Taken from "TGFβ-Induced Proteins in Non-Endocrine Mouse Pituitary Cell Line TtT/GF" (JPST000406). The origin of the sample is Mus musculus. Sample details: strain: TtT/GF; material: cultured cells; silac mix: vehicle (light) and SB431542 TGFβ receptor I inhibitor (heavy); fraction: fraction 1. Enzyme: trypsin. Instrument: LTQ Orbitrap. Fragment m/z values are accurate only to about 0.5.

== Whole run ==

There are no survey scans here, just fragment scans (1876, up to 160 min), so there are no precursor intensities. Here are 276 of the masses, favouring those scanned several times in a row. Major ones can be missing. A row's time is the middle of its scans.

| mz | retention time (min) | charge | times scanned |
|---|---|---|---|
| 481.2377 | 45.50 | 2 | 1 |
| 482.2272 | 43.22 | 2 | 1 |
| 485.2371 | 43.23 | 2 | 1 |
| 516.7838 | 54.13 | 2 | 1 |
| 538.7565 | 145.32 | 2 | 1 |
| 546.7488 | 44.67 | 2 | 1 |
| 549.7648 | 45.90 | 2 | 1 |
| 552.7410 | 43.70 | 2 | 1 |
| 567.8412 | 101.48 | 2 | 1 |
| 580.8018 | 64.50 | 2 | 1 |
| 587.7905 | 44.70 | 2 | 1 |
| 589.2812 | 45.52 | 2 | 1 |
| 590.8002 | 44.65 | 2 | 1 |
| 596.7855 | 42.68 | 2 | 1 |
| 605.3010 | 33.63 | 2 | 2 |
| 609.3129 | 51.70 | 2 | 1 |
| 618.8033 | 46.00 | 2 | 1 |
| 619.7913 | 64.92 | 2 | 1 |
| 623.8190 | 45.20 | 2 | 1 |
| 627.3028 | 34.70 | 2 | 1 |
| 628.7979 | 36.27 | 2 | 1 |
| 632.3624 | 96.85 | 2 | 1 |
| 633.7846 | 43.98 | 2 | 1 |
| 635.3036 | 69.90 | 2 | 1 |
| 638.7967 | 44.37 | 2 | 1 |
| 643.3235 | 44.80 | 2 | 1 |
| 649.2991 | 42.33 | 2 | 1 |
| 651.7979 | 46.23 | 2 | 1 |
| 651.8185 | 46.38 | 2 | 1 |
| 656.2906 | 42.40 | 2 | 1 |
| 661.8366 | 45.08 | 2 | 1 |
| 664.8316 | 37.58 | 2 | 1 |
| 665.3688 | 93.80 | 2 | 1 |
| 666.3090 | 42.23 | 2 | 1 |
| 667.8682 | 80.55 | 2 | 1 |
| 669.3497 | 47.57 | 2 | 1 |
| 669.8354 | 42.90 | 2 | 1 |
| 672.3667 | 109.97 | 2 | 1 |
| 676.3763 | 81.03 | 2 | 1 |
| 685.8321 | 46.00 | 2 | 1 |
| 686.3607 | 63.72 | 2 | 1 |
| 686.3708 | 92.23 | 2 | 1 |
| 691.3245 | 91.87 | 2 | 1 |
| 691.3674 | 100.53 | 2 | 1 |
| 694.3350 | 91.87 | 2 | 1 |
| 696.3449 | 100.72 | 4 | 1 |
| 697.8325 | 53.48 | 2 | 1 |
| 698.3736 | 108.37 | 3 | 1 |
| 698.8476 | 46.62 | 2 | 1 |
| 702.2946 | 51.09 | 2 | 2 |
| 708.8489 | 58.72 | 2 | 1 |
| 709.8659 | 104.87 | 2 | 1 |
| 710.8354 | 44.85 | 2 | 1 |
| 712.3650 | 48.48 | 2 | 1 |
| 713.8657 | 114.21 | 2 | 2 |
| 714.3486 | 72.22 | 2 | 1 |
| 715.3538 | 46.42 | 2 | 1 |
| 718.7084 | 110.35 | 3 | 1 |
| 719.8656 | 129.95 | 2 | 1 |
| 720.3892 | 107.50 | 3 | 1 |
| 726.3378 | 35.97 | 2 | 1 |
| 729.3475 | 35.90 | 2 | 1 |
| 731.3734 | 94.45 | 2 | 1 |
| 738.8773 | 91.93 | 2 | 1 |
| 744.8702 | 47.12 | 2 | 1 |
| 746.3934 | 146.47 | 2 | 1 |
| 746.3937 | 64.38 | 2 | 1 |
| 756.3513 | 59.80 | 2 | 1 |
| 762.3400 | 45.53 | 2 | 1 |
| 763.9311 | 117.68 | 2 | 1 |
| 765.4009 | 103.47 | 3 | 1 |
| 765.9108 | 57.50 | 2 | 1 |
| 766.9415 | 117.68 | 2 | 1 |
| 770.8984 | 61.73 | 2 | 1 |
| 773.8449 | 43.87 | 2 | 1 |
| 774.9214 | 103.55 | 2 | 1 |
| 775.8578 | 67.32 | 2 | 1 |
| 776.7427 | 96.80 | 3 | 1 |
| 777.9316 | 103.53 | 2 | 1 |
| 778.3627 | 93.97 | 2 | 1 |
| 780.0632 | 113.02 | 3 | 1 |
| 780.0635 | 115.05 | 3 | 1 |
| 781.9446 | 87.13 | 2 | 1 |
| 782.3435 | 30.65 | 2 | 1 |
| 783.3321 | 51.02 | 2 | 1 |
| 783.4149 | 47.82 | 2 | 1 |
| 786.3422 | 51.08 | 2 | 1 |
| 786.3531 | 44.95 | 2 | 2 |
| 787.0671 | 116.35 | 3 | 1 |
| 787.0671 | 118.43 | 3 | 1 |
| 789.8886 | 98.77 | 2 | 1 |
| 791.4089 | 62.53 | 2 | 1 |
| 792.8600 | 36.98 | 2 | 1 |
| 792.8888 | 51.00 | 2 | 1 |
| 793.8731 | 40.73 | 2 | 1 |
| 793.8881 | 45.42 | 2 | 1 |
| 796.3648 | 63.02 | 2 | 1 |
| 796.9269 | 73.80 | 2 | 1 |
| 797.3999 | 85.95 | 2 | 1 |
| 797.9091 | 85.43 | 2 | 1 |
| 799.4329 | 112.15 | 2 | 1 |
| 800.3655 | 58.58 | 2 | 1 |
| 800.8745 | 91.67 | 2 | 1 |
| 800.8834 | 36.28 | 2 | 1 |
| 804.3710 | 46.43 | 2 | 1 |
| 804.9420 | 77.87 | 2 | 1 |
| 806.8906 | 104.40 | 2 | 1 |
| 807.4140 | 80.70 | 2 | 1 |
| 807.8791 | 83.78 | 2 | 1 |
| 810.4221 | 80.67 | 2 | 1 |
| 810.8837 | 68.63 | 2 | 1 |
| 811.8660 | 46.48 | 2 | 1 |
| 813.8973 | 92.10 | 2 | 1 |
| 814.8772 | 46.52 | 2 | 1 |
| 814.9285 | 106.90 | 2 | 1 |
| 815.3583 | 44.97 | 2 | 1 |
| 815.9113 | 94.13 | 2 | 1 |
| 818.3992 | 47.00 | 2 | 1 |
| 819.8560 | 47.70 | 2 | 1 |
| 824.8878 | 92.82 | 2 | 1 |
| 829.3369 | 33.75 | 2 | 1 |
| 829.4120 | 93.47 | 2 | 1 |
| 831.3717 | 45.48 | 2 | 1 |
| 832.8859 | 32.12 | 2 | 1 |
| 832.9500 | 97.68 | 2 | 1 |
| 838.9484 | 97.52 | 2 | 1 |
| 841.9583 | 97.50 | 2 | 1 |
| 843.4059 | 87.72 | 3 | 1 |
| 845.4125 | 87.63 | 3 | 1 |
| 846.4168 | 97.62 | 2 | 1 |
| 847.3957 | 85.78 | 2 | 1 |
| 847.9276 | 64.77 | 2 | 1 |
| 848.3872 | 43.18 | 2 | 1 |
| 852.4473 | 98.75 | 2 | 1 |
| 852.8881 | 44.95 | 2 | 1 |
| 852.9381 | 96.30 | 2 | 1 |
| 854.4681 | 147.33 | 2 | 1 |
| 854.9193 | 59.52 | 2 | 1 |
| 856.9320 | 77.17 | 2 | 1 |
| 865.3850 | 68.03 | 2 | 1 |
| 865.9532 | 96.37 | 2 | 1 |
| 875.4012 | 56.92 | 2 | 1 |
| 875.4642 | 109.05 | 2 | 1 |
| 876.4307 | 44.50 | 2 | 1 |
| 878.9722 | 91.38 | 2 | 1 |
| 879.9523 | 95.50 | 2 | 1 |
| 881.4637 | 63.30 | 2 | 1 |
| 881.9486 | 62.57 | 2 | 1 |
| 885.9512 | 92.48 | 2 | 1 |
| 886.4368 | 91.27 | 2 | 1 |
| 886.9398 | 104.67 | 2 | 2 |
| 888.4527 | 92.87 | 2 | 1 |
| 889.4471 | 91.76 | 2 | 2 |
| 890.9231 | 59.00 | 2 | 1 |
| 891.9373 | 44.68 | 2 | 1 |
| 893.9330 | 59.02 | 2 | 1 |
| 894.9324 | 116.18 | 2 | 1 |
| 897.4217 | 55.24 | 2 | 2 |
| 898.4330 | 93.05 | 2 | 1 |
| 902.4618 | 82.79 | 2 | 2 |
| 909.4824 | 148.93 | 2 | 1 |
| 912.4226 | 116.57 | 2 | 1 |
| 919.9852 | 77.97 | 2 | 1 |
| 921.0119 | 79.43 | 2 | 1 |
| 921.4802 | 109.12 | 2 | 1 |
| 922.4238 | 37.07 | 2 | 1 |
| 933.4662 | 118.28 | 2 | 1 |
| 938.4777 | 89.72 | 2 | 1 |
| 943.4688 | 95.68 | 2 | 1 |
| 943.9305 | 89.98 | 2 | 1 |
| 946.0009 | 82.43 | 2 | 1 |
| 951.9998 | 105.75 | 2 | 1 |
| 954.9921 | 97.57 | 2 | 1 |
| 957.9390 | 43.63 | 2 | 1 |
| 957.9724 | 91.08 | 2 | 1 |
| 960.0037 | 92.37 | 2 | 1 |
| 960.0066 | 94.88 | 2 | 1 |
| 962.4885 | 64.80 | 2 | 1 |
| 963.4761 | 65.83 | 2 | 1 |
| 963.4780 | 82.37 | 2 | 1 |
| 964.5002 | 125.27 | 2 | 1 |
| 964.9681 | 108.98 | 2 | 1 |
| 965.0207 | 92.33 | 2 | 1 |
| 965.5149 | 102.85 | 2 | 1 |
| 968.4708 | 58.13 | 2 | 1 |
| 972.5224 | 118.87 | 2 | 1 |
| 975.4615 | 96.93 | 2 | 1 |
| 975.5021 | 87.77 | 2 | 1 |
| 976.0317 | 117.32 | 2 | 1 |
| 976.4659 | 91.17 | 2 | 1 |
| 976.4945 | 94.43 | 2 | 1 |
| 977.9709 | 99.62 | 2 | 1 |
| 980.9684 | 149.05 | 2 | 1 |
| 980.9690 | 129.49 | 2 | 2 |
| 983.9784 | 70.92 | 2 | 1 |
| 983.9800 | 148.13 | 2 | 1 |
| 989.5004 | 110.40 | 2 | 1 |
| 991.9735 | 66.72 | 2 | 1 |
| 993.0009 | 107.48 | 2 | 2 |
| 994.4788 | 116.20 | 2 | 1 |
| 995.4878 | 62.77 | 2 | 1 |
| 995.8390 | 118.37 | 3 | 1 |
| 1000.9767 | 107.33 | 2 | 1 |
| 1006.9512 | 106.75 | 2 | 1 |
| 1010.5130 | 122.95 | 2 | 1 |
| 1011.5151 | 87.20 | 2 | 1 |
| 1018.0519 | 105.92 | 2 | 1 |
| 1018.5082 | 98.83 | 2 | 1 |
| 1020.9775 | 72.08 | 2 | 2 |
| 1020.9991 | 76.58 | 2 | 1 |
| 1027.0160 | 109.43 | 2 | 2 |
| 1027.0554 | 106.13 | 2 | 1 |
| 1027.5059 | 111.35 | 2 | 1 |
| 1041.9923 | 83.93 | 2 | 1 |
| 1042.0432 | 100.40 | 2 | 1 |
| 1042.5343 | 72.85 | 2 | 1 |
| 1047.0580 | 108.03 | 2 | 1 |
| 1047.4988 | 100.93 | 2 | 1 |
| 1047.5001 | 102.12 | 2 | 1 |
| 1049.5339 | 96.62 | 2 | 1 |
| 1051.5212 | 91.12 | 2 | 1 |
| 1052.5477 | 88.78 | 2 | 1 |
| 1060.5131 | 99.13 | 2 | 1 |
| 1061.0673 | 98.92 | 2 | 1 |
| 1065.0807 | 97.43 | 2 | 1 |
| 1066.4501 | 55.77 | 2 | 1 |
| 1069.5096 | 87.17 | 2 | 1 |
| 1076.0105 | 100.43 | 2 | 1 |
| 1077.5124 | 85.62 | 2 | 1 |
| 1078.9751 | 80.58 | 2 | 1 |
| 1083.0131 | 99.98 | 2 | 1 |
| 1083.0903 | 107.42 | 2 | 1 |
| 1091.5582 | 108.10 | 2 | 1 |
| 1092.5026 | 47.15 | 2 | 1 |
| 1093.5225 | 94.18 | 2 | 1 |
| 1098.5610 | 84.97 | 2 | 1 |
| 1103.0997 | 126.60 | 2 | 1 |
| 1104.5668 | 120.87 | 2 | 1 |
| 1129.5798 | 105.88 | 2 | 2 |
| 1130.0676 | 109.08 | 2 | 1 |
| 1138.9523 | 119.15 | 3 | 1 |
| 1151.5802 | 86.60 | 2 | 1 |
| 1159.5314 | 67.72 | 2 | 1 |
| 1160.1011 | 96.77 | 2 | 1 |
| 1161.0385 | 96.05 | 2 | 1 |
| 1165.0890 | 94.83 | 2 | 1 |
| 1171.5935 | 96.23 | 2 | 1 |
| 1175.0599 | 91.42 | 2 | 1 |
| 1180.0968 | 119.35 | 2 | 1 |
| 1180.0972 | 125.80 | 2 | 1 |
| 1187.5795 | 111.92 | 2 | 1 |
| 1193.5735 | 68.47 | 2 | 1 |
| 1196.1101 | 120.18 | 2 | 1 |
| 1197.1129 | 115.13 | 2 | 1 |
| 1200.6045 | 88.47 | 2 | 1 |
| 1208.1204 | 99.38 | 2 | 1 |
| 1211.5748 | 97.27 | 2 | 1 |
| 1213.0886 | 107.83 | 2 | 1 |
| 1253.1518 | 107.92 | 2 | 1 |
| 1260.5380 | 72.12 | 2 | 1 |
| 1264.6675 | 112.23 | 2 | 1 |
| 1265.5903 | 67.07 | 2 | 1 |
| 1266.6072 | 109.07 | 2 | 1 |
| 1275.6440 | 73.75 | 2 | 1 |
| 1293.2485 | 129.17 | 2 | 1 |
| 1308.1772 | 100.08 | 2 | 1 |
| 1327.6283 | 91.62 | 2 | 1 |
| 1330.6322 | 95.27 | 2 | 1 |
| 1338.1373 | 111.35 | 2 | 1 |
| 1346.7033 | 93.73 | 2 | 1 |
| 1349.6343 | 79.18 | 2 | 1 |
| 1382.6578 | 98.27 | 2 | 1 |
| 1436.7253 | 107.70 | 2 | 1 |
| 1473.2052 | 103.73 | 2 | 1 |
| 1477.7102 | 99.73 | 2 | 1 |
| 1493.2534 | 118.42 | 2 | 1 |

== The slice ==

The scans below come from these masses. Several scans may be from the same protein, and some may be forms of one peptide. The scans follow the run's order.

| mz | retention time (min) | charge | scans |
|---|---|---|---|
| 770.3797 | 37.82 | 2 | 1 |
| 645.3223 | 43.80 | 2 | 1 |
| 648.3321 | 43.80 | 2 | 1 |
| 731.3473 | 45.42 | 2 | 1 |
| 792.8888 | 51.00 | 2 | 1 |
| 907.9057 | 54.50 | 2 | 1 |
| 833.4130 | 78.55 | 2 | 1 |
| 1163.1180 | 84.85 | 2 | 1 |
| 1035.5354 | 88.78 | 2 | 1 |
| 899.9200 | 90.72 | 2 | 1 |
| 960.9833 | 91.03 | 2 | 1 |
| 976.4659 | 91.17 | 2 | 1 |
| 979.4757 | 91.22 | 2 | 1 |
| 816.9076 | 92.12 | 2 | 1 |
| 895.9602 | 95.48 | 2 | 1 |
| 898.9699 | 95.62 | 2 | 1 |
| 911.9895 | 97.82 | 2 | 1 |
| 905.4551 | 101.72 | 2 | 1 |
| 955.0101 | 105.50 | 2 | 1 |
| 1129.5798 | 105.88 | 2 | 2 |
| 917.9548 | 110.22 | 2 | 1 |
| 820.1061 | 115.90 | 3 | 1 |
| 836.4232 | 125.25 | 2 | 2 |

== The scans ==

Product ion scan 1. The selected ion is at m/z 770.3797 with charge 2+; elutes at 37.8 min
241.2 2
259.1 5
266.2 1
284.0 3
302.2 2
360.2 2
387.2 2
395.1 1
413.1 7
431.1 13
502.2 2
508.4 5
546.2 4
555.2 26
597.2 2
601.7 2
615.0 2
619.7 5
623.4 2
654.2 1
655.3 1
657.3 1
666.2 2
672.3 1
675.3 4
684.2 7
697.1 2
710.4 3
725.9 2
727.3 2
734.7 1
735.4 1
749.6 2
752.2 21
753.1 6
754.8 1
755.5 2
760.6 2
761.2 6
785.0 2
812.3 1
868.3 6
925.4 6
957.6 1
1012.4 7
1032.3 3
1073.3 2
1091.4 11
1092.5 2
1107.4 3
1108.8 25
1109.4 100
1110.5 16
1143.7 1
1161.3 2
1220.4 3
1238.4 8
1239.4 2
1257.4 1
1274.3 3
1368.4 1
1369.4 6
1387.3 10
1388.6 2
Annotated peaks:
  284.0 b3-H2O+
  413.1 b4-H2O+
  431.1 b4+
  508.4 y4+
  546.2 y11-H2O++
  555.2 y11++
  597.2 b6-H2O+
  615.0 b6+
  619.7 y12++
  623.4 y5+
  675.3 y13-H2O++
  684.2 y13++
  710.4 y6+
  725.9 y14-H2O++
  761.2 p-H2O++
  868.3 y8+
  925.4 y9+
  1012.4 y10+
  1032.3 b11+
  1091.4 y11-H2O+
  1109.4 y11+
  1110.5 y11+ isotope
  1220.4 y12-H2O+
  1238.4 y12+
  1239.4 y12+ isotope
  1274.3 b13+
  1369.4 b14-H2O+
  1387.3 b14+
Hits:
1. ATEEPSGTGSDELIK[Label:13C(6)]	99%

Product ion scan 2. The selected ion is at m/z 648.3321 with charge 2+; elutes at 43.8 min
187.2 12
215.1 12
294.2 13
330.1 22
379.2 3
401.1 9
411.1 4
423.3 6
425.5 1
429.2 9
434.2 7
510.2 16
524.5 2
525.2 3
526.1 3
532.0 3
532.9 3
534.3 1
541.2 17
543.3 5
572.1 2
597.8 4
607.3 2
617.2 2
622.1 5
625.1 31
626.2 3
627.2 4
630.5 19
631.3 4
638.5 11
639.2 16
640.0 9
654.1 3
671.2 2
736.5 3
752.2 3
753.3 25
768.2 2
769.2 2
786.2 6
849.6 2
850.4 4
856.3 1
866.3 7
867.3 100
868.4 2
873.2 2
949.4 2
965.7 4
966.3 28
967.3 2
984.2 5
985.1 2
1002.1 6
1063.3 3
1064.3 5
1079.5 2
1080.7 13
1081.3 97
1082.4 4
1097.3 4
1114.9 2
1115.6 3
Annotated peaks:
  187.2 a2+
  215.1 b2+
  294.2 y2+
  330.1 b3+
  401.1 a4+
  411.1 b4-H2O+
  423.3 y3+
  429.2 b4+
  434.2 y7++
  510.2 y4+
  525.2 b5-H2O+
  526.1 b5-NH3+
  541.2 y9++
  543.3 b5+
  597.8 y10++
  607.3 y5-H2O+
  625.1 y5+
  626.2 y5+ isotope
  639.2 p-H2O++
  654.1 b6-NH3+
  671.2 b6+
  753.3 y6+
  768.2 b7-H2O+
  769.2 b7-NH3+
  786.2 b7+
  850.4 y7-NH3+
  867.3 y7+
  868.4 y7+ isotope
  966.3 y8+
  967.3 y8+ isotope
  984.2 b9-H2O+
  985.1 b9-H2O+ isotope
  1002.1 b9+
  1063.3 y9-H2O+
  1081.3 y9+
  1082.4 y9+ isotope
Hits:
1. TLDVNQDSELR[Label:13C(6)]	99%

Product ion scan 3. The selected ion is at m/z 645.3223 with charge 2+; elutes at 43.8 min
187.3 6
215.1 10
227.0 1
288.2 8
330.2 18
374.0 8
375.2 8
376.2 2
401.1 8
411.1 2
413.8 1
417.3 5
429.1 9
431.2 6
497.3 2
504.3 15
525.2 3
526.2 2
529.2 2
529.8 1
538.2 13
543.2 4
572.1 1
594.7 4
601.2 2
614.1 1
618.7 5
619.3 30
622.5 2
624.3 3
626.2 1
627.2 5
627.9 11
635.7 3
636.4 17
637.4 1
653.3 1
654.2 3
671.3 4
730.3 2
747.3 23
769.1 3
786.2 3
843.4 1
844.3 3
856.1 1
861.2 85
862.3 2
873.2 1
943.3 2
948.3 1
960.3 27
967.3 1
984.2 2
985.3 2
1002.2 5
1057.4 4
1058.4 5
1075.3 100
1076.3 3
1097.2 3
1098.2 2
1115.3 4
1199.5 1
Against scan 2, the neutral mass is about 6.02 Da lighter. The peaks in common include that scan's b2+, b3+, b4+, b5+, b6+, b7+ and b9+. Moved by the same mass: scan 2's y2+ to 288.2, y3+ to 417.3, y4+ to 504.3, y5+ to 619.3, y6+ to 747.3.
Annotated peaks:
  215.1 b2+
  288.2 y2+
  330.2 b3+
  374.0 y6++
  401.1 a4+
  411.1 b4-H2O+
  417.3 y3+
  429.1 b4+
  431.2 y7++
  504.3 y4+
  525.2 b5-H2O+
  538.2 y9++
  543.2 b5+
  594.7 y10++
  619.3 y5+
  636.4 p-H2O++
  654.2 b6-NH3+
  671.3 b6+
  747.3 y6+
  769.1 b7-NH3+
  786.2 b7+
  844.3 y7-NH3+
  861.2 y7+
  862.3 y7+ isotope
  960.3 y8+
  984.2 b9-H2O+
  1002.2 b9+
  1057.4 y9-H2O+
  1058.4 y9-NH3+
  1075.3 y9+
  1076.3 y9+ isotope
Hits:
1. TLDVNQDSELR	99%

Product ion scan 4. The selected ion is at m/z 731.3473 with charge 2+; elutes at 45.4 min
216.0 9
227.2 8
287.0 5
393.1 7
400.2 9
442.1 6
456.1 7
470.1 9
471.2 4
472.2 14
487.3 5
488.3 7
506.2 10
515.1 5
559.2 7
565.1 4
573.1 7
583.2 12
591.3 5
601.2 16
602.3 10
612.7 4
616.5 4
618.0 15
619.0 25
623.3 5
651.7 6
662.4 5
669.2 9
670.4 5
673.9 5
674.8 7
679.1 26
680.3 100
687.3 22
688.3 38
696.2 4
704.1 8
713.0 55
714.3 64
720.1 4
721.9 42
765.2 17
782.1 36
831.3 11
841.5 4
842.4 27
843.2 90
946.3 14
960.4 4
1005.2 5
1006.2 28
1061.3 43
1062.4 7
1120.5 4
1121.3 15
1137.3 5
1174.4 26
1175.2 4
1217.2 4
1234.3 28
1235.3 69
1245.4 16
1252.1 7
Annotated peaks:
  227.2 b2+
  456.1 b4+
  565.1 y5-H2O+
  583.2 y5+
  591.3 a5+
  601.2 b5-H2O+
  618.0 y10++
  619.0 b5+
  674.8 y11++
  680.3 y6+
  721.9 p-H2O++
  765.2 b6-NH3+
  782.1 b6+
  843.2 y7+
  1006.2 y8+
  1120.5 b9-NH3+
  1121.3 y9+
  1137.3 b9+
  1217.2 y10-H2O+
  1234.3 b10-H2O+
  1235.3 y10+
Hits:
1. IINDYYPEEDGK[Label:13C(6)]	99%

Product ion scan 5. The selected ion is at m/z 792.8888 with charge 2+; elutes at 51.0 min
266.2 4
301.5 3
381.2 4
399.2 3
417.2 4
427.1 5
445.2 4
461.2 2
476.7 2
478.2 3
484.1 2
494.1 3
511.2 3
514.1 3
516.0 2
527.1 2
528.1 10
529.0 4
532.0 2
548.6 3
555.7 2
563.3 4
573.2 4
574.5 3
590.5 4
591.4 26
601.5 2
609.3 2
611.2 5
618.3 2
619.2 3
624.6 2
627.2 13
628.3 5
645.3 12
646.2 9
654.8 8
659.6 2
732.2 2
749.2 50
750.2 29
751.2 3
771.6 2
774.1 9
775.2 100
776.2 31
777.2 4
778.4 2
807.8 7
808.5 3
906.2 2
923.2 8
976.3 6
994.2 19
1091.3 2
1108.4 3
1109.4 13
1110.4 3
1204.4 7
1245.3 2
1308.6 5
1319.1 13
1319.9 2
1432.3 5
Annotated peaks:
  266.2 y2+
  381.2 y3+
  494.1 y4+
  591.4 y5+
  619.2 y11++
  645.3 b6-NH3+
  654.8 y12++
  749.2 a7+
  808.5 y7+
  906.2 y8-NH3+
  923.2 y8+
  994.2 b9+ or y9+
  1109.4 y10+
  1110.4 y10+ isotope
  1204.4 b11+
  1308.6 y12+
  1319.1 b12+
  1432.3 b13+
Hits:
1. LYAQDADGC[Carbamidomethyl]PIDIK[Label:13C(6)]	99%

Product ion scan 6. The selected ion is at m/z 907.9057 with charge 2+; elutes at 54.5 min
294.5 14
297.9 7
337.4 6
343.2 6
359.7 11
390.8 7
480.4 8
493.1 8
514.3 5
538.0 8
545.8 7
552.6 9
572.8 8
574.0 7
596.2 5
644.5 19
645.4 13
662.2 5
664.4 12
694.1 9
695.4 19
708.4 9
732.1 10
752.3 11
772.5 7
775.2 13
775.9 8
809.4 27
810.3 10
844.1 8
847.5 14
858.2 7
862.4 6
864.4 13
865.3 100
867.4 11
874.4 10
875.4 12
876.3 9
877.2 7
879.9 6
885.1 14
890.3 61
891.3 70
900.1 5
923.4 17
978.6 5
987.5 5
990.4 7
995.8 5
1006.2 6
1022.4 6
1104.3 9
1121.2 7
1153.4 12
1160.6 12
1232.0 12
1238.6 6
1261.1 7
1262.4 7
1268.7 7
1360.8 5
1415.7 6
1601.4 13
Annotated peaks:
  294.5 y2+
  538.0 y4+
  662.2 b6+
  694.1 y6+
  708.4 y12++
  772.5 y13++
  775.2 b7-H2O+
  809.4 y7+
  810.3 y7+ isotope
  864.4 a8+
  874.4 b8-H2O+
  875.4 b8-NH3+
  923.4 y8+
  1006.2 b9+
  1022.4 y9+
  1104.3 b10-NH3+
  1153.4 y10+
  1160.6 b11-H2O+
  1268.7 y11+
  1415.7 y12+
Hits:
1. EAAQM[Oxidation]DMVNDGVEDLR[Label:13C(6)]	99%

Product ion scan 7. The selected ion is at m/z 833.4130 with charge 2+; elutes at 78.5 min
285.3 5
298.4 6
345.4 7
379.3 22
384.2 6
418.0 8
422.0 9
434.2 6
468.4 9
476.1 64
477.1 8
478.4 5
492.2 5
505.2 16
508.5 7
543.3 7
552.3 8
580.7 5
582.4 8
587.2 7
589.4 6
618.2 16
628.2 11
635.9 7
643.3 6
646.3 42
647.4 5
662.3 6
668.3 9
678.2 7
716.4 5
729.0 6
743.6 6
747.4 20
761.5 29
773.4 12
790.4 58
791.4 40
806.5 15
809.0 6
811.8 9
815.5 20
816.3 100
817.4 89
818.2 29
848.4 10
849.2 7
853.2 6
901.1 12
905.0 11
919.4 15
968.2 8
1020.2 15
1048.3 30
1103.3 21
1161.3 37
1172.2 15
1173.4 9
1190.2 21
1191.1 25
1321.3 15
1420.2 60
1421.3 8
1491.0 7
Annotated peaks:
  476.1 y4+
  505.2 b4+
  589.4 y5+
  618.2 b5+
  628.2 y6-H2O+
  646.3 y6+
  647.4 y6+ isotope
  729.0 b6-H2O+
  747.4 b6+
  761.5 y7+
  848.4 y8+
  919.4 y9+
  1020.2 b9+
  1048.3 y10+
  1161.3 y11+
  1172.2 b11-H2O+
  1173.4 b11-H2O+ isotope
  1190.2 b11+
  1321.3 b12+
Hits:
1. FDEILEASDGIMVAR	99%

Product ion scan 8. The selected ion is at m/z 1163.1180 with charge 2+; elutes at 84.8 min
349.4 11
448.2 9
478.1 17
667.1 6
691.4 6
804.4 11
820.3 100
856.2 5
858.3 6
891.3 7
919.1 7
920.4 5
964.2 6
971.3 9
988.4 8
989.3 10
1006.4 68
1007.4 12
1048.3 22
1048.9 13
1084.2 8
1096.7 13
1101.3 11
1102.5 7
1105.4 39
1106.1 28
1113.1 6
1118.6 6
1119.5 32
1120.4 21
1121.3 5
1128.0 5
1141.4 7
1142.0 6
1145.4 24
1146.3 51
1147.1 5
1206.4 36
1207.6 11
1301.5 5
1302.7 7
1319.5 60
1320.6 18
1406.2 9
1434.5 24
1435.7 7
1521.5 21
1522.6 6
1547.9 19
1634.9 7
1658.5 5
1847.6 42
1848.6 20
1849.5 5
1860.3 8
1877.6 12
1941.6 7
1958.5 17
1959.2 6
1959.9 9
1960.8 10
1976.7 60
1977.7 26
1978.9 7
Annotated peaks:
  448.2 y4+
  478.1 b4+
  691.4 y6+
  804.4 y7+
  891.3 b8+
  988.4 b9-H2O+ or y9-H2O+
  989.3 b9-NH3+ or y9-NH3+
  1006.4 y9+ or b9+
  1096.7 y20-H2O++
  1101.3 b10-H2O+
  1105.4 y20++
  1119.5 y10+
  1120.4 y10+ isotope
  1206.4 y11+
  1207.6 y11+ isotope
  1319.5 y12+
  1320.6 y12+ isotope
  1434.5 y13+
  1435.7 y13+ isotope
  1521.5 b14+
  1522.6 b14+ isotope
  1547.9 y14+
  1634.9 b15+
  1847.6 y17+
  1848.6 y17+ isotope
  1877.6 b17+
  1959.9 b18-NH3+
  1960.8 b18-NH3+ isotope
  1976.7 b18+
  1977.7 b18+ isotope
Hits:
1. DK[Label:13C(6)]LDGNELDLSLSDLNEVPVK[Label:13C(6)]	99%

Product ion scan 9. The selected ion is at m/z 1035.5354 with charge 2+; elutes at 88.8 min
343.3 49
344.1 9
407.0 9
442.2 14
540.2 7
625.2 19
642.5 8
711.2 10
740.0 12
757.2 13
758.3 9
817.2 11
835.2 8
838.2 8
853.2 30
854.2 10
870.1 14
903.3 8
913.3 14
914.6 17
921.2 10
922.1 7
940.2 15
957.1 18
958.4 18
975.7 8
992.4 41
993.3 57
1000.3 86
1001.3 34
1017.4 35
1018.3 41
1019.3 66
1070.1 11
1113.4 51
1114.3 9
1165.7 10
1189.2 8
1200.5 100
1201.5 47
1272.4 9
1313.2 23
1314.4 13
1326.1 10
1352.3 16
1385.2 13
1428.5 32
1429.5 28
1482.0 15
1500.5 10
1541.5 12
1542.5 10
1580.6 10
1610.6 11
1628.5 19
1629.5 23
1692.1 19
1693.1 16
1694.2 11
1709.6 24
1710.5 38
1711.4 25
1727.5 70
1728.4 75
Annotated peaks:
  343.3 y3+
  442.2 y4+
  625.2 b6-NH3+
  740.0 b7-NH3+
  757.2 b7+
  853.2 b8-NH3+
  854.2 b8-NH3+ isotope
  870.1 b8+
  913.3 y8+
  940.2 b9-NH3+
  957.1 b9+
  1000.3 y9+
  1001.3 y9+ isotope
  1070.1 b10+
  1113.4 y10+
  1114.3 y10+ isotope
  1200.5 y11+
  1201.5 y11+ isotope
  1272.4 b12+
  1428.5 y13+
  1429.5 y13+ isotope
  1541.5 y14+
  1542.5 y14+ isotope
  1610.6 b15-H2O+
  1628.5 b15+
  1629.5 b15+ isotope
  1709.6 b16-H2O+
  1727.5 b16+
  1728.4 b16+ isotope
Hits:
1. LDGNELDLSLSDLNEVPVK	99%

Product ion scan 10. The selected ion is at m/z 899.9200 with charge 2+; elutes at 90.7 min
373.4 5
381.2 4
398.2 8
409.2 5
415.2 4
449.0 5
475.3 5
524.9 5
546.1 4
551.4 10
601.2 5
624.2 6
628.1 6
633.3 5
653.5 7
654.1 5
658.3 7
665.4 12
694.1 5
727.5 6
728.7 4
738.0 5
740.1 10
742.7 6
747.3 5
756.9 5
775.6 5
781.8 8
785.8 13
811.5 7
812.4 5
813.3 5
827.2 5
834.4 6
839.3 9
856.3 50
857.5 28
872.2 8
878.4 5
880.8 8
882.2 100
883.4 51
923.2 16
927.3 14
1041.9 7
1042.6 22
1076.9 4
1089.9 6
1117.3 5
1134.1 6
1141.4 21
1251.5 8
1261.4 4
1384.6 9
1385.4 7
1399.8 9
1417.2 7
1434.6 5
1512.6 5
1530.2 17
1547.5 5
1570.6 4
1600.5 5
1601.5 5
Annotated peaks:
  398.2 b3-NH3+
  415.2 b3+
  551.4 y4+
  658.3 b5+
  665.4 y5+
  740.1 b6-NH3+
  785.8 y12++
  872.2 b7+
  927.3 y7+
  1042.6 y8+
  1117.3 b9-NH3+
  1141.4 y9+
  1251.5 y10-H2O+
  1384.6 y11+
  1385.4 y11+ isotope
  1434.6 b11+
  1547.5 b12+
  1570.6 y12+
  1600.5 b13-H2O+
Hits:
1. NNWDQVDDFNWLAR[Label:13C(6)]	99%

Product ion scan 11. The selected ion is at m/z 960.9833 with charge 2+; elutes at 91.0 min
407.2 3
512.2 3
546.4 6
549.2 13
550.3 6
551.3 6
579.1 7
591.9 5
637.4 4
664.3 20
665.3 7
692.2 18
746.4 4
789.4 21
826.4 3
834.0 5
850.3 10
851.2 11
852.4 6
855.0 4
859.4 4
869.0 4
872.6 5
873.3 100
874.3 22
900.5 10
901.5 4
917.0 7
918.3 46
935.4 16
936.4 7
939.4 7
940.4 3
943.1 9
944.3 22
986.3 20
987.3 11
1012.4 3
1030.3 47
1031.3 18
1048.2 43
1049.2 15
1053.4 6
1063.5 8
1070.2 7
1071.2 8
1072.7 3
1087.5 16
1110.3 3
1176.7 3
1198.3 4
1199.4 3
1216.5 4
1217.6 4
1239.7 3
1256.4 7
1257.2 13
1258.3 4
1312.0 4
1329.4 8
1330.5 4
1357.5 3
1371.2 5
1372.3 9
Annotated peaks:
  873.3 y7+
  874.3 y7+ isotope
  935.4 b8+
  936.4 b8+ isotope
  986.3 y8+
  987.3 y8+ isotope
  1030.3 b9-H2O+
  1031.3 b9-H2O+ isotope
  1048.2 b9+
  1049.2 b9+ isotope
  1087.5 y9+
  1198.3 y10-H2O+
  1216.5 y10+
  1329.4 y11+
  1330.5 y11+ isotope
  1357.5 b12-H2O+
Hits:
1. DSYLILETLPTEYDSR[Label:13C(6)]	85%
2. something else	15%

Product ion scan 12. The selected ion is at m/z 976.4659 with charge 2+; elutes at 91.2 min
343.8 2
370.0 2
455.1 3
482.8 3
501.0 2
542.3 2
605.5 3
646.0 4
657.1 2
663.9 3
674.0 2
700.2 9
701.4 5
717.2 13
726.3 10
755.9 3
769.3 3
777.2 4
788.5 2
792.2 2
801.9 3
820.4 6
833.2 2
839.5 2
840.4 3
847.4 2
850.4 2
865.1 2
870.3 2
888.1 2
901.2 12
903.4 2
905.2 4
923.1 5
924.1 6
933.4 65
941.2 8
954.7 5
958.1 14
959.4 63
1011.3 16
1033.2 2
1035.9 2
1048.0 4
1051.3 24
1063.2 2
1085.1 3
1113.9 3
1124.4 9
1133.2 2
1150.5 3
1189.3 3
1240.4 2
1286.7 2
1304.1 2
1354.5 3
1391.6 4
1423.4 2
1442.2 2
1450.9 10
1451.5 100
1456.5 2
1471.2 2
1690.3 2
Annotated peaks:
  370.0 b3-H2O+
  501.0 b4+
  717.2 y13-H2O++
  726.3 y13++
  777.2 y7+
  847.4 y15++
  941.2 b8+
  1011.3 y9+
  1124.4 y10+
  1354.5 y12+
  1451.5 y13+
Hits:
1. EEEIPETISFEMLDAAK	90%

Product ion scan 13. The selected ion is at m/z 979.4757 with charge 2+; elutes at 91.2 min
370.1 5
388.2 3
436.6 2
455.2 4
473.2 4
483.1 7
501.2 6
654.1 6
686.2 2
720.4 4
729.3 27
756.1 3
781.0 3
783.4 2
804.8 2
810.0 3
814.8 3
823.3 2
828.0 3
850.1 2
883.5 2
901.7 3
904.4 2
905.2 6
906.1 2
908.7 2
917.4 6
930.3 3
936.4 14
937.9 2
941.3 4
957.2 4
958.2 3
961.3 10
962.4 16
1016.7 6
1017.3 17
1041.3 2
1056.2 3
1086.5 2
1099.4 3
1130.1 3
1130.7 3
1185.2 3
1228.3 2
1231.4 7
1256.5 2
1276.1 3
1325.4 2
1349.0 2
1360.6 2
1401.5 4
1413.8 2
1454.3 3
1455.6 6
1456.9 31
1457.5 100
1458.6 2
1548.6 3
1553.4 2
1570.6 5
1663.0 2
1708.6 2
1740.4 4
Against scan 12, the neutral mass is about 6.02 Da heavier. Recurring here: scan 12's b4+ and b8+. Moved by the same mass, divided by the ion's charge: that scan's y9+ to 1017.3, y13+ to 1457.5, y13++ to 729.3.
Annotated peaks:
  473.2 a4+
  483.1 b4-H2O+
  501.2 b4+
  654.1 y6+
  729.3 y13++
  930.3 y8+
  941.3 b8+
  1017.3 y9+
  1231.4 y11+
  1457.5 y13+
  1458.6 y13+ isotope
  1548.6 b13+
  1570.6 y14+
Hits:
1. EEEIPETISFEMLDAAK[Label:13C(6)]	99%

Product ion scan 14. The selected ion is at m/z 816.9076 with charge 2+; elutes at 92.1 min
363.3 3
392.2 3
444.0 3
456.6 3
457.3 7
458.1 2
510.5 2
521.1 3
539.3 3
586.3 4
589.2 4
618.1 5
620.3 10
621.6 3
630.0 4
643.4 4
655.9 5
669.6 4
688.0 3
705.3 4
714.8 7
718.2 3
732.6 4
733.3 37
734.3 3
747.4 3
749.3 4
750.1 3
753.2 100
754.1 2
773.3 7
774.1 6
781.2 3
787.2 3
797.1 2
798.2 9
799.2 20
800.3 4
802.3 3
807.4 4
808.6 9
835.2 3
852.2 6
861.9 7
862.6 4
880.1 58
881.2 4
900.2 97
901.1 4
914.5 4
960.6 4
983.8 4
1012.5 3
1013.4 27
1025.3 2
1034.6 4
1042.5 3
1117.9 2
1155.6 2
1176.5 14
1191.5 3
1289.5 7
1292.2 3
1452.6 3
Annotated peaks:
  457.3 b4+
  620.3 b5+
  705.3 a6+
  733.3 b6+
  734.3 b6+ isotope
  753.2 y6+
  754.1 y6+ isotope
  880.1 b7+
  881.2 b7+ isotope
  900.2 y7+
  901.1 y7+ isotope
  1013.4 y8+
  1176.5 y9+
  1289.5 y10+
  1452.6 b12+
Hits:
1. DEVLYLFPSDLC[Carbamidomethyl]R[Label:13C(6)]	99%

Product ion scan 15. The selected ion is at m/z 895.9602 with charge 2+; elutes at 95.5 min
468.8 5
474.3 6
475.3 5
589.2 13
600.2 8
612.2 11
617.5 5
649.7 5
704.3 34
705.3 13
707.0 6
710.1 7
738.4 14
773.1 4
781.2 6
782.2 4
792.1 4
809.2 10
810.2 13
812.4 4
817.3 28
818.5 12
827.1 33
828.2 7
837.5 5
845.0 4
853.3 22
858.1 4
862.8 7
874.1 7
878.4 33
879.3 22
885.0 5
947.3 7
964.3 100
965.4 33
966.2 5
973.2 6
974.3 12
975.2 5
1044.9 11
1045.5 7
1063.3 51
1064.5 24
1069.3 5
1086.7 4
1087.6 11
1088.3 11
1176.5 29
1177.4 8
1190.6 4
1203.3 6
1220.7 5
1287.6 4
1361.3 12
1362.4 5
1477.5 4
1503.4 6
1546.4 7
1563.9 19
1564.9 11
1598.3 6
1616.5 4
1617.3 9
Annotated peaks:
  589.2 y4+
  704.3 y5+
  705.3 y5+ isotope
  710.1 b7-H2O+
  809.2 b8-H2O+
  810.2 b8-NH3+
  817.3 y6+
  818.5 y6+ isotope
  827.1 b8+
  828.2 b8+ isotope
  947.3 y7-NH3+
  964.3 y7+
  965.4 y7+ isotope
  974.3 b9+
  975.2 b9+ isotope
  1045.5 y8-H2O+
  1063.3 y8+
  1069.3 b10-H2O+
  1087.6 b10+
  1176.5 y9+
  1177.4 y9+ isotope
  1287.6 y10-NH3+
  1361.3 y11+
  1362.4 y11+ isotope
  1503.4 b13+
  1563.9 y13+
  1564.9 y13+ isotope
Hits:
1. VQSDGQIVFIDDWIR	99%

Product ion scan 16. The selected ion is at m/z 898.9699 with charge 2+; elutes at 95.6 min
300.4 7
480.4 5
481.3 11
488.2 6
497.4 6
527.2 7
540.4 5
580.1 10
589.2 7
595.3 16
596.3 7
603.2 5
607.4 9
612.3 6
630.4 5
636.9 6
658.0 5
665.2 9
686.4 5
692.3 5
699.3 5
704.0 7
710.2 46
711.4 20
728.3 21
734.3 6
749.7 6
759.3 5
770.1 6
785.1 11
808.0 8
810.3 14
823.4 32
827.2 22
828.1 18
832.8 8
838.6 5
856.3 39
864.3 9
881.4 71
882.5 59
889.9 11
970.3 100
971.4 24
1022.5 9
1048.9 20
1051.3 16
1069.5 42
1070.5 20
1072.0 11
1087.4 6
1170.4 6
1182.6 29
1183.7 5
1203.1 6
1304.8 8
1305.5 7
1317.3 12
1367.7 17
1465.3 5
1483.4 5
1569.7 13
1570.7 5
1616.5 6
Against scan 15, the neutral mass is about 6.02 Da heavier. Shared peaks include that scan's b10+. Shifted by that mass: that scan's y4+ to 595.3, y5+ to 710.2, y6+ to 823.4, y7+ to 970.3, y8+ to 1069.5.
Annotated peaks:
  480.4 y3+
  595.3 y4+
  596.3 y4+ isotope
  692.3 y5-H2O+
  710.2 y5+
  711.4 y5+ isotope
  728.3 b7+
  810.3 b8-NH3+
  823.4 y6+
  889.9 p-H2O++
  970.3 y7+
  971.4 y7+ isotope
  1069.5 y8+
  1087.4 b10+
  1182.6 y9+
  1183.7 y9+ isotope
  1367.7 y11+
  1569.7 y13+
  1570.7 y13+ isotope
Hits:
1. VQSDGQIVFIDDWIR[Label:13C(6)]	99%

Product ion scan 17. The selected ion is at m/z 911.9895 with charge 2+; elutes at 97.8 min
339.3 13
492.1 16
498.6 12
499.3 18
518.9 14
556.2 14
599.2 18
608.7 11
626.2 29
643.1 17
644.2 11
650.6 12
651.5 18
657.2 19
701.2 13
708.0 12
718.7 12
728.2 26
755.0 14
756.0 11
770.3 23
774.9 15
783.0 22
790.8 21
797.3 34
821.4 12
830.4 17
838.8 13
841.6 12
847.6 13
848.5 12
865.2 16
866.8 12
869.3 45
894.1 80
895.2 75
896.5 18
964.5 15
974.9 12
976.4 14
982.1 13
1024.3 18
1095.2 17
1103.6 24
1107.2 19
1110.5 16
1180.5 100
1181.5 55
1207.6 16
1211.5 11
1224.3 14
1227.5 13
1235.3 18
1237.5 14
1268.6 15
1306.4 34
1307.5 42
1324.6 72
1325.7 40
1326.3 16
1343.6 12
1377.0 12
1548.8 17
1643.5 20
Annotated peaks:
  556.2 b6+
  599.2 y5+
  626.2 b7-NH3+
  643.1 b7+
  728.2 y6+
  755.0 y14++
  869.3 b9+
  1180.5 y10+
  1181.5 y10+ isotope
  1324.6 y12+
  1325.7 y12+ isotope
  1343.6 a13+
Hits:
1. DAQLAGSPELLEFLGTR[Label:13C(6)]	99%

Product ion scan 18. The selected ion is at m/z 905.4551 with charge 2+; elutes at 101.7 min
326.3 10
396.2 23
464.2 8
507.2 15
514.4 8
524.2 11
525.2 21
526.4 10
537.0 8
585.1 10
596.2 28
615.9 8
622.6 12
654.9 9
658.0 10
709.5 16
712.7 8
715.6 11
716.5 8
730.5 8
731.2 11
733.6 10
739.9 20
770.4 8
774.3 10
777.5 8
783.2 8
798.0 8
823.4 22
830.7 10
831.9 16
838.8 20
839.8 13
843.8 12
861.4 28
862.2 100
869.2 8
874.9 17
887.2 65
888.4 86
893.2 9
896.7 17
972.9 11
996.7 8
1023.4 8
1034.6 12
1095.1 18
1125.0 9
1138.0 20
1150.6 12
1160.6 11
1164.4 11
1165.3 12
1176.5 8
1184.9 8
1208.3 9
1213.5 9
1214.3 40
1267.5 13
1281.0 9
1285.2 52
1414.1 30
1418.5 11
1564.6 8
Annotated peaks:
  396.2 y3+
  507.2 y4-H2O+
  525.2 y4+
  526.4 y4+ isotope
  596.2 y5+
  709.5 y6+
  896.7 p-H2O++
  1208.3 y10+
  1214.3 b10+
  1267.5 b11-H2O+
Hits:
1. DMLLELEEQLAESQR[Label:13C(6)]	45%
2. something else	55%

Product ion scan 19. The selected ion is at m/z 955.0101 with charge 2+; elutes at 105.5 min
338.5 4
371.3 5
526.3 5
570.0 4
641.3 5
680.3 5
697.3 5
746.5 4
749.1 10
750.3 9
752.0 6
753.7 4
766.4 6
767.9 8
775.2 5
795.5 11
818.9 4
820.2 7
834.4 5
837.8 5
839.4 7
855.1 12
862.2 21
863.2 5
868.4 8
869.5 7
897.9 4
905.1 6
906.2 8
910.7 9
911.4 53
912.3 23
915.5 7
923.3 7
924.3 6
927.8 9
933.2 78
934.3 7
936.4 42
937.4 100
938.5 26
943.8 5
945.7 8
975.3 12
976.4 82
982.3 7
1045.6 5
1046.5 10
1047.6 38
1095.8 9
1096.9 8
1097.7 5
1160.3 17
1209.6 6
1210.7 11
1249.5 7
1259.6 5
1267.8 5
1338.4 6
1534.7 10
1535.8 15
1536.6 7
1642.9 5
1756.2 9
Annotated peaks:
  749.1 b6+
  766.4 y7+
  834.4 a7+
  862.2 b7+
  863.2 b7+ isotope
  915.5 b8-H2O+
  933.2 b8+
  934.3 b8+ isotope
  976.4 y9+
  1047.6 y10+
  1160.3 y11+
  1259.6 y12+
  1535.8 y14+
  1536.6 y14+ isotope
Hits:
1. EMIFEVLAPLAENDAIK[Label:13C(6)]	75%
2. something else	25%

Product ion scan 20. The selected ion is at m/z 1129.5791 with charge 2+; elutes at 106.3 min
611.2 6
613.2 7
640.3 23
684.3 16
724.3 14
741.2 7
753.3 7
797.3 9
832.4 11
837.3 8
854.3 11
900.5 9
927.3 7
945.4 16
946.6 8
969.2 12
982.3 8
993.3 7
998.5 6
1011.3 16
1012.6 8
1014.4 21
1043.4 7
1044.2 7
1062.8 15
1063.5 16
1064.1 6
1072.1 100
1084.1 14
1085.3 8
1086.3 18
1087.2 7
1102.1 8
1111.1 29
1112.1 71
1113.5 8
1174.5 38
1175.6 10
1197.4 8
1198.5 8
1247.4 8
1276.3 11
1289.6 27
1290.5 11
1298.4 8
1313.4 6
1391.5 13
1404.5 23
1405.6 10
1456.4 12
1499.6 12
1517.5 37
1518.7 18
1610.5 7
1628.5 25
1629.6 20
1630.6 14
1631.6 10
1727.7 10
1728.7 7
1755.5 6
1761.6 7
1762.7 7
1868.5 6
Annotated peaks:
  611.2 b6-NH3+
  724.3 b7-NH3+
  741.2 b7+
  832.4 y7+
  837.3 b8-NH3+
  854.3 b8+
  927.3 y8-H2O+
  945.4 y8+
  946.6 y8+ isotope
  969.2 b9+
  1072.1 y20++
  1084.1 b10+
  1174.5 y11+
  1175.6 y11+ isotope
  1198.5 b12+
  1289.6 y12+
  1290.5 y12+ isotope
  1313.4 b13+
  1404.5 y13+
  1405.6 y13+ isotope
  1499.6 y14-H2O+ or a15+
  1517.5 y14+
  1761.6 y16+
  1762.7 y16+ isotope
Hits:
1. DGPLNMILDDGGDLTNLIHTK[Label:13C(6)]	99%

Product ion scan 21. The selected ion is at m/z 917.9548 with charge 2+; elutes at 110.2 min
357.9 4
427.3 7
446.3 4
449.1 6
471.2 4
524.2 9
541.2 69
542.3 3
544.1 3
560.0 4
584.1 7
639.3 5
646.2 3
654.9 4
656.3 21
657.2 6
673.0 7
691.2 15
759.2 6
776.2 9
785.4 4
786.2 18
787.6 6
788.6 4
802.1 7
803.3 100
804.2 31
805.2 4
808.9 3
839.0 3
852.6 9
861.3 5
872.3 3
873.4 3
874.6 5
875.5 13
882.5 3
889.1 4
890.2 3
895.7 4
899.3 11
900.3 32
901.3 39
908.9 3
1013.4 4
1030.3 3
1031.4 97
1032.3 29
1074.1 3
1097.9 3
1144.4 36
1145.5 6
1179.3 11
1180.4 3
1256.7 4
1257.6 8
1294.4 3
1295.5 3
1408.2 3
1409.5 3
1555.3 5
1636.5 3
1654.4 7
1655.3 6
Annotated peaks:
  427.3 y3+
  449.1 b4+
  524.2 y4-NH3+
  541.2 y4+
  542.3 y4+ isotope
  560.0 b5-H2O+
  639.3 y5-NH3+
  656.3 y5+
  657.2 y5+ isotope
  691.2 b6+
  776.2 a7+
  785.4 y6-H2O+
  786.2 b7-H2O+ or y6-NH3+
  803.3 y6+
  808.9 y13++
  899.3 b8-H2O+
  900.3 y7-H2O+ or b8-NH3+
  901.3 y7-NH3+
  908.9 p-H2O++
  1013.4 y8-H2O+
  1031.4 y8+
  1144.4 y9+
  1145.5 y9+ isotope
  1179.3 b10+
  1180.4 b10+ isotope
  1257.6 y10+
  1294.4 b11+
  1636.5 b14-H2O+
Hits:
1. FADDELIIDFDNFVR[Label:13C(6)]	99%

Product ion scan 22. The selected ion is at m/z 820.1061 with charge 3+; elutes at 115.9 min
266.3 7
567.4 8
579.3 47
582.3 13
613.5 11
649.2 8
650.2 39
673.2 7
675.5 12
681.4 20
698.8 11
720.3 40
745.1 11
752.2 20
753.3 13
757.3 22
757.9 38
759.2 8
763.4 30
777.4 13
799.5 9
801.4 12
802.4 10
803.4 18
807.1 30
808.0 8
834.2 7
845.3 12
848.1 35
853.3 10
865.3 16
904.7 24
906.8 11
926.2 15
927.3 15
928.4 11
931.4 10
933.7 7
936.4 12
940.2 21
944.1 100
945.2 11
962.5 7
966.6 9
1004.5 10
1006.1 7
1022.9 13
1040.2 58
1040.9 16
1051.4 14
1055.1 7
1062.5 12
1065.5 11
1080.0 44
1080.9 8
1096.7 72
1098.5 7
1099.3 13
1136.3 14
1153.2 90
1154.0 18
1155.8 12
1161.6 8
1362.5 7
Annotated peaks:
  266.3 y2+
  579.3 y5+
  613.5 b13++
  649.2 b14++
  650.2 y6+
  698.8 b15++
  757.9 y16++
  763.4 y7+
  807.1 y17++
  834.2 y8+
  845.3 b8+
  848.1 b18++ or y18-H2O++
  926.2 b9-H2O+
  927.3 b9-NH3+
  928.4 b9-NH3+ isotope
  931.4 b20-H2O++
  933.7 y9+
  944.1 b9+
  945.2 b9+ isotope
  1022.9 y21++
  1040.2 b22++
  1062.5 y10+
  1096.7 b23++
  1098.5 b11+
  1153.2 b24++
  1161.6 y11+
Hits:
1. NAIDDGC[Carbamidomethyl]VVPGAGAVEVALAEALIK[Label:13C(6)]	99%

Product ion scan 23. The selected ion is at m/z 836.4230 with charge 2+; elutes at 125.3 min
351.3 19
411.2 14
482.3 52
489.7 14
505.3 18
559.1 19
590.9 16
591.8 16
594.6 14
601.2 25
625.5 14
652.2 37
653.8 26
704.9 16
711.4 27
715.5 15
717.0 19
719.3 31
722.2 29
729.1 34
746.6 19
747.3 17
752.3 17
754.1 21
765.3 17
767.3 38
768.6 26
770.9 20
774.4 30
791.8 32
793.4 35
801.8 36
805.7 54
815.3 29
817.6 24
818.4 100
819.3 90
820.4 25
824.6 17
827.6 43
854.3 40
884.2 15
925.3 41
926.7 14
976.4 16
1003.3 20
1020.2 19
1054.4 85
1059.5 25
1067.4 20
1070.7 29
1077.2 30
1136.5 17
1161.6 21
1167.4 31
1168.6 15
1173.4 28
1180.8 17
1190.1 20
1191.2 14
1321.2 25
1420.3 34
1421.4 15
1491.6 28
Against scan 7, this peptide measures about 6.02 Da heavier. Recurring here: that scan's b4+, b6+ and b9+. Moved by the same mass: scan 7's y4+ to 482.3, y6+ to 652.2, y7+ to 767.3, y8+ to 854.3, y9+ to 925.3.
Annotated peaks:
  351.3 y3+
  482.3 y4+
  505.3 b4+
  652.2 y6+
  719.3 a6+
  729.1 b6-H2O+
  747.3 b6+
  767.3 y7+
  818.4 b7+
  827.6 p-H2O++
  854.3 y8+
  925.3 y9+
  1020.2 b9+
  1054.4 y10+
  1059.5 b10-H2O+
  1077.2 b10+
  1167.4 y11+
  1168.6 y11+ isotope
  1420.3 b13+
  1421.4 b13+ isotope
  1491.6 b14+
Hits:
1. FDEILEASDGIMVAR[Label:13C(6)]	99%

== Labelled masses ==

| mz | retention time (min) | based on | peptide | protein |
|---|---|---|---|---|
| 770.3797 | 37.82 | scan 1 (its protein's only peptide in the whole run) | ATEEPSGTGSDELIK[Label:13C(6)] | Cavin1 (rests on one peptide) |
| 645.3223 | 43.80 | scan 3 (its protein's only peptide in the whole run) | TLDVNQDSELR | S100a13 (rests on one peptide) |
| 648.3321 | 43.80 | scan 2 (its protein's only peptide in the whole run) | TLDVNQDSELR[Label:13C(6)] | S100a13 (rests on one peptide) |
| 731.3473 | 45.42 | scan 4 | IINDYYPEEDGK[Label:13C(6)] | Eif3b |
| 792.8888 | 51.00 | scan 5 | LYAQDADGC[Carbamidomethyl]PIDIK[Label:13C(6)] | Flnc |
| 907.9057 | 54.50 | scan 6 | EAAQM[Oxidation]DMVNDGVEDLR[Label:13C(6)] | Gstp1 |
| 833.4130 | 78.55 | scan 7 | FDEILEASDGIMVAR | Pkm |
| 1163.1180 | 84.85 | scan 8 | DK[Label:13C(6)]LDGNELDLSLSDLNEVPVK[Label:13C(6)] | Lrrc59 |
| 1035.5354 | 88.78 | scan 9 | LDGNELDLSLSDLNEVPVK | Lrrc59 |
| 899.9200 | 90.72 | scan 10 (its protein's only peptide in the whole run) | NNWDQVDDFNWLAR[Label:13C(6)] | Tbcc (rests on one peptide) |
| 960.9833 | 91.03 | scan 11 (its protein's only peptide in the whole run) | DSYLILETLPTEYDSR[Label:13C(6)] | Psmc3 (rests on one peptide) |
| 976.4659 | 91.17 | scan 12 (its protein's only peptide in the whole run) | EEEIPETISFEMLDAAK | Fam162a (rests on one peptide) |
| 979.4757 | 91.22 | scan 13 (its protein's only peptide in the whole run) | EEEIPETISFEMLDAAK[Label:13C(6)] | Fam162a (rests on one peptide) |
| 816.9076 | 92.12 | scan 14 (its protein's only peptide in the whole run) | DEVLYLFPSDLC[Carbamidomethyl]R[Label:13C(6)] | Scarb2 (rests on one peptide) |
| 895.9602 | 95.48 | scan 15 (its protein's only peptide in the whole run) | VQSDGQIVFIDDWIR | Dhx9 (rests on one peptide) |
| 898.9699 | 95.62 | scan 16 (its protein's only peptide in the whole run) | VQSDGQIVFIDDWIR[Label:13C(6)] | Dhx9 (rests on one peptide) |
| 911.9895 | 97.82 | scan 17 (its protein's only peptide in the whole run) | DAQLAGSPELLEFLGTR[Label:13C(6)] | Hs1bp3 (rests on one peptide) |
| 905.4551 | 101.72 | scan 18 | DMLLELEEQLAESQR[Label:13C(6)] (only a guess) | Lrrfip1, if the peptide is right |
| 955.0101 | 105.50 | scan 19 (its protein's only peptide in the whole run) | EMIFEVLAPLAENDAIK[Label:13C(6)] (uncertain) | Rap1gds1, if the peptide is right (rests on one peptide) |
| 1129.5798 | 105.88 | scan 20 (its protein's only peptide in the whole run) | DGPLNMILDDGGDLTNLIHTK[Label:13C(6)] | Ahcy (rests on one peptide) |
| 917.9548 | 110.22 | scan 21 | FADDELIIDFDNFVR[Label:13C(6)] | Capn2 |
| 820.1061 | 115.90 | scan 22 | NAIDDGC[Carbamidomethyl]VVPGAGAVEVALAEALIK[Label:13C(6)] | Cct6a |
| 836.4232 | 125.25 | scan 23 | FDEILEASDGIMVAR[Label:13C(6)] | Pkm |

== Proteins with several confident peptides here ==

- Scans 8 and 9: 2 peptides of Leucine-rich repeat-containing protein 59 (Lrrc59, Q922Q8). These scans cover residues 13-33 of its 307 residues.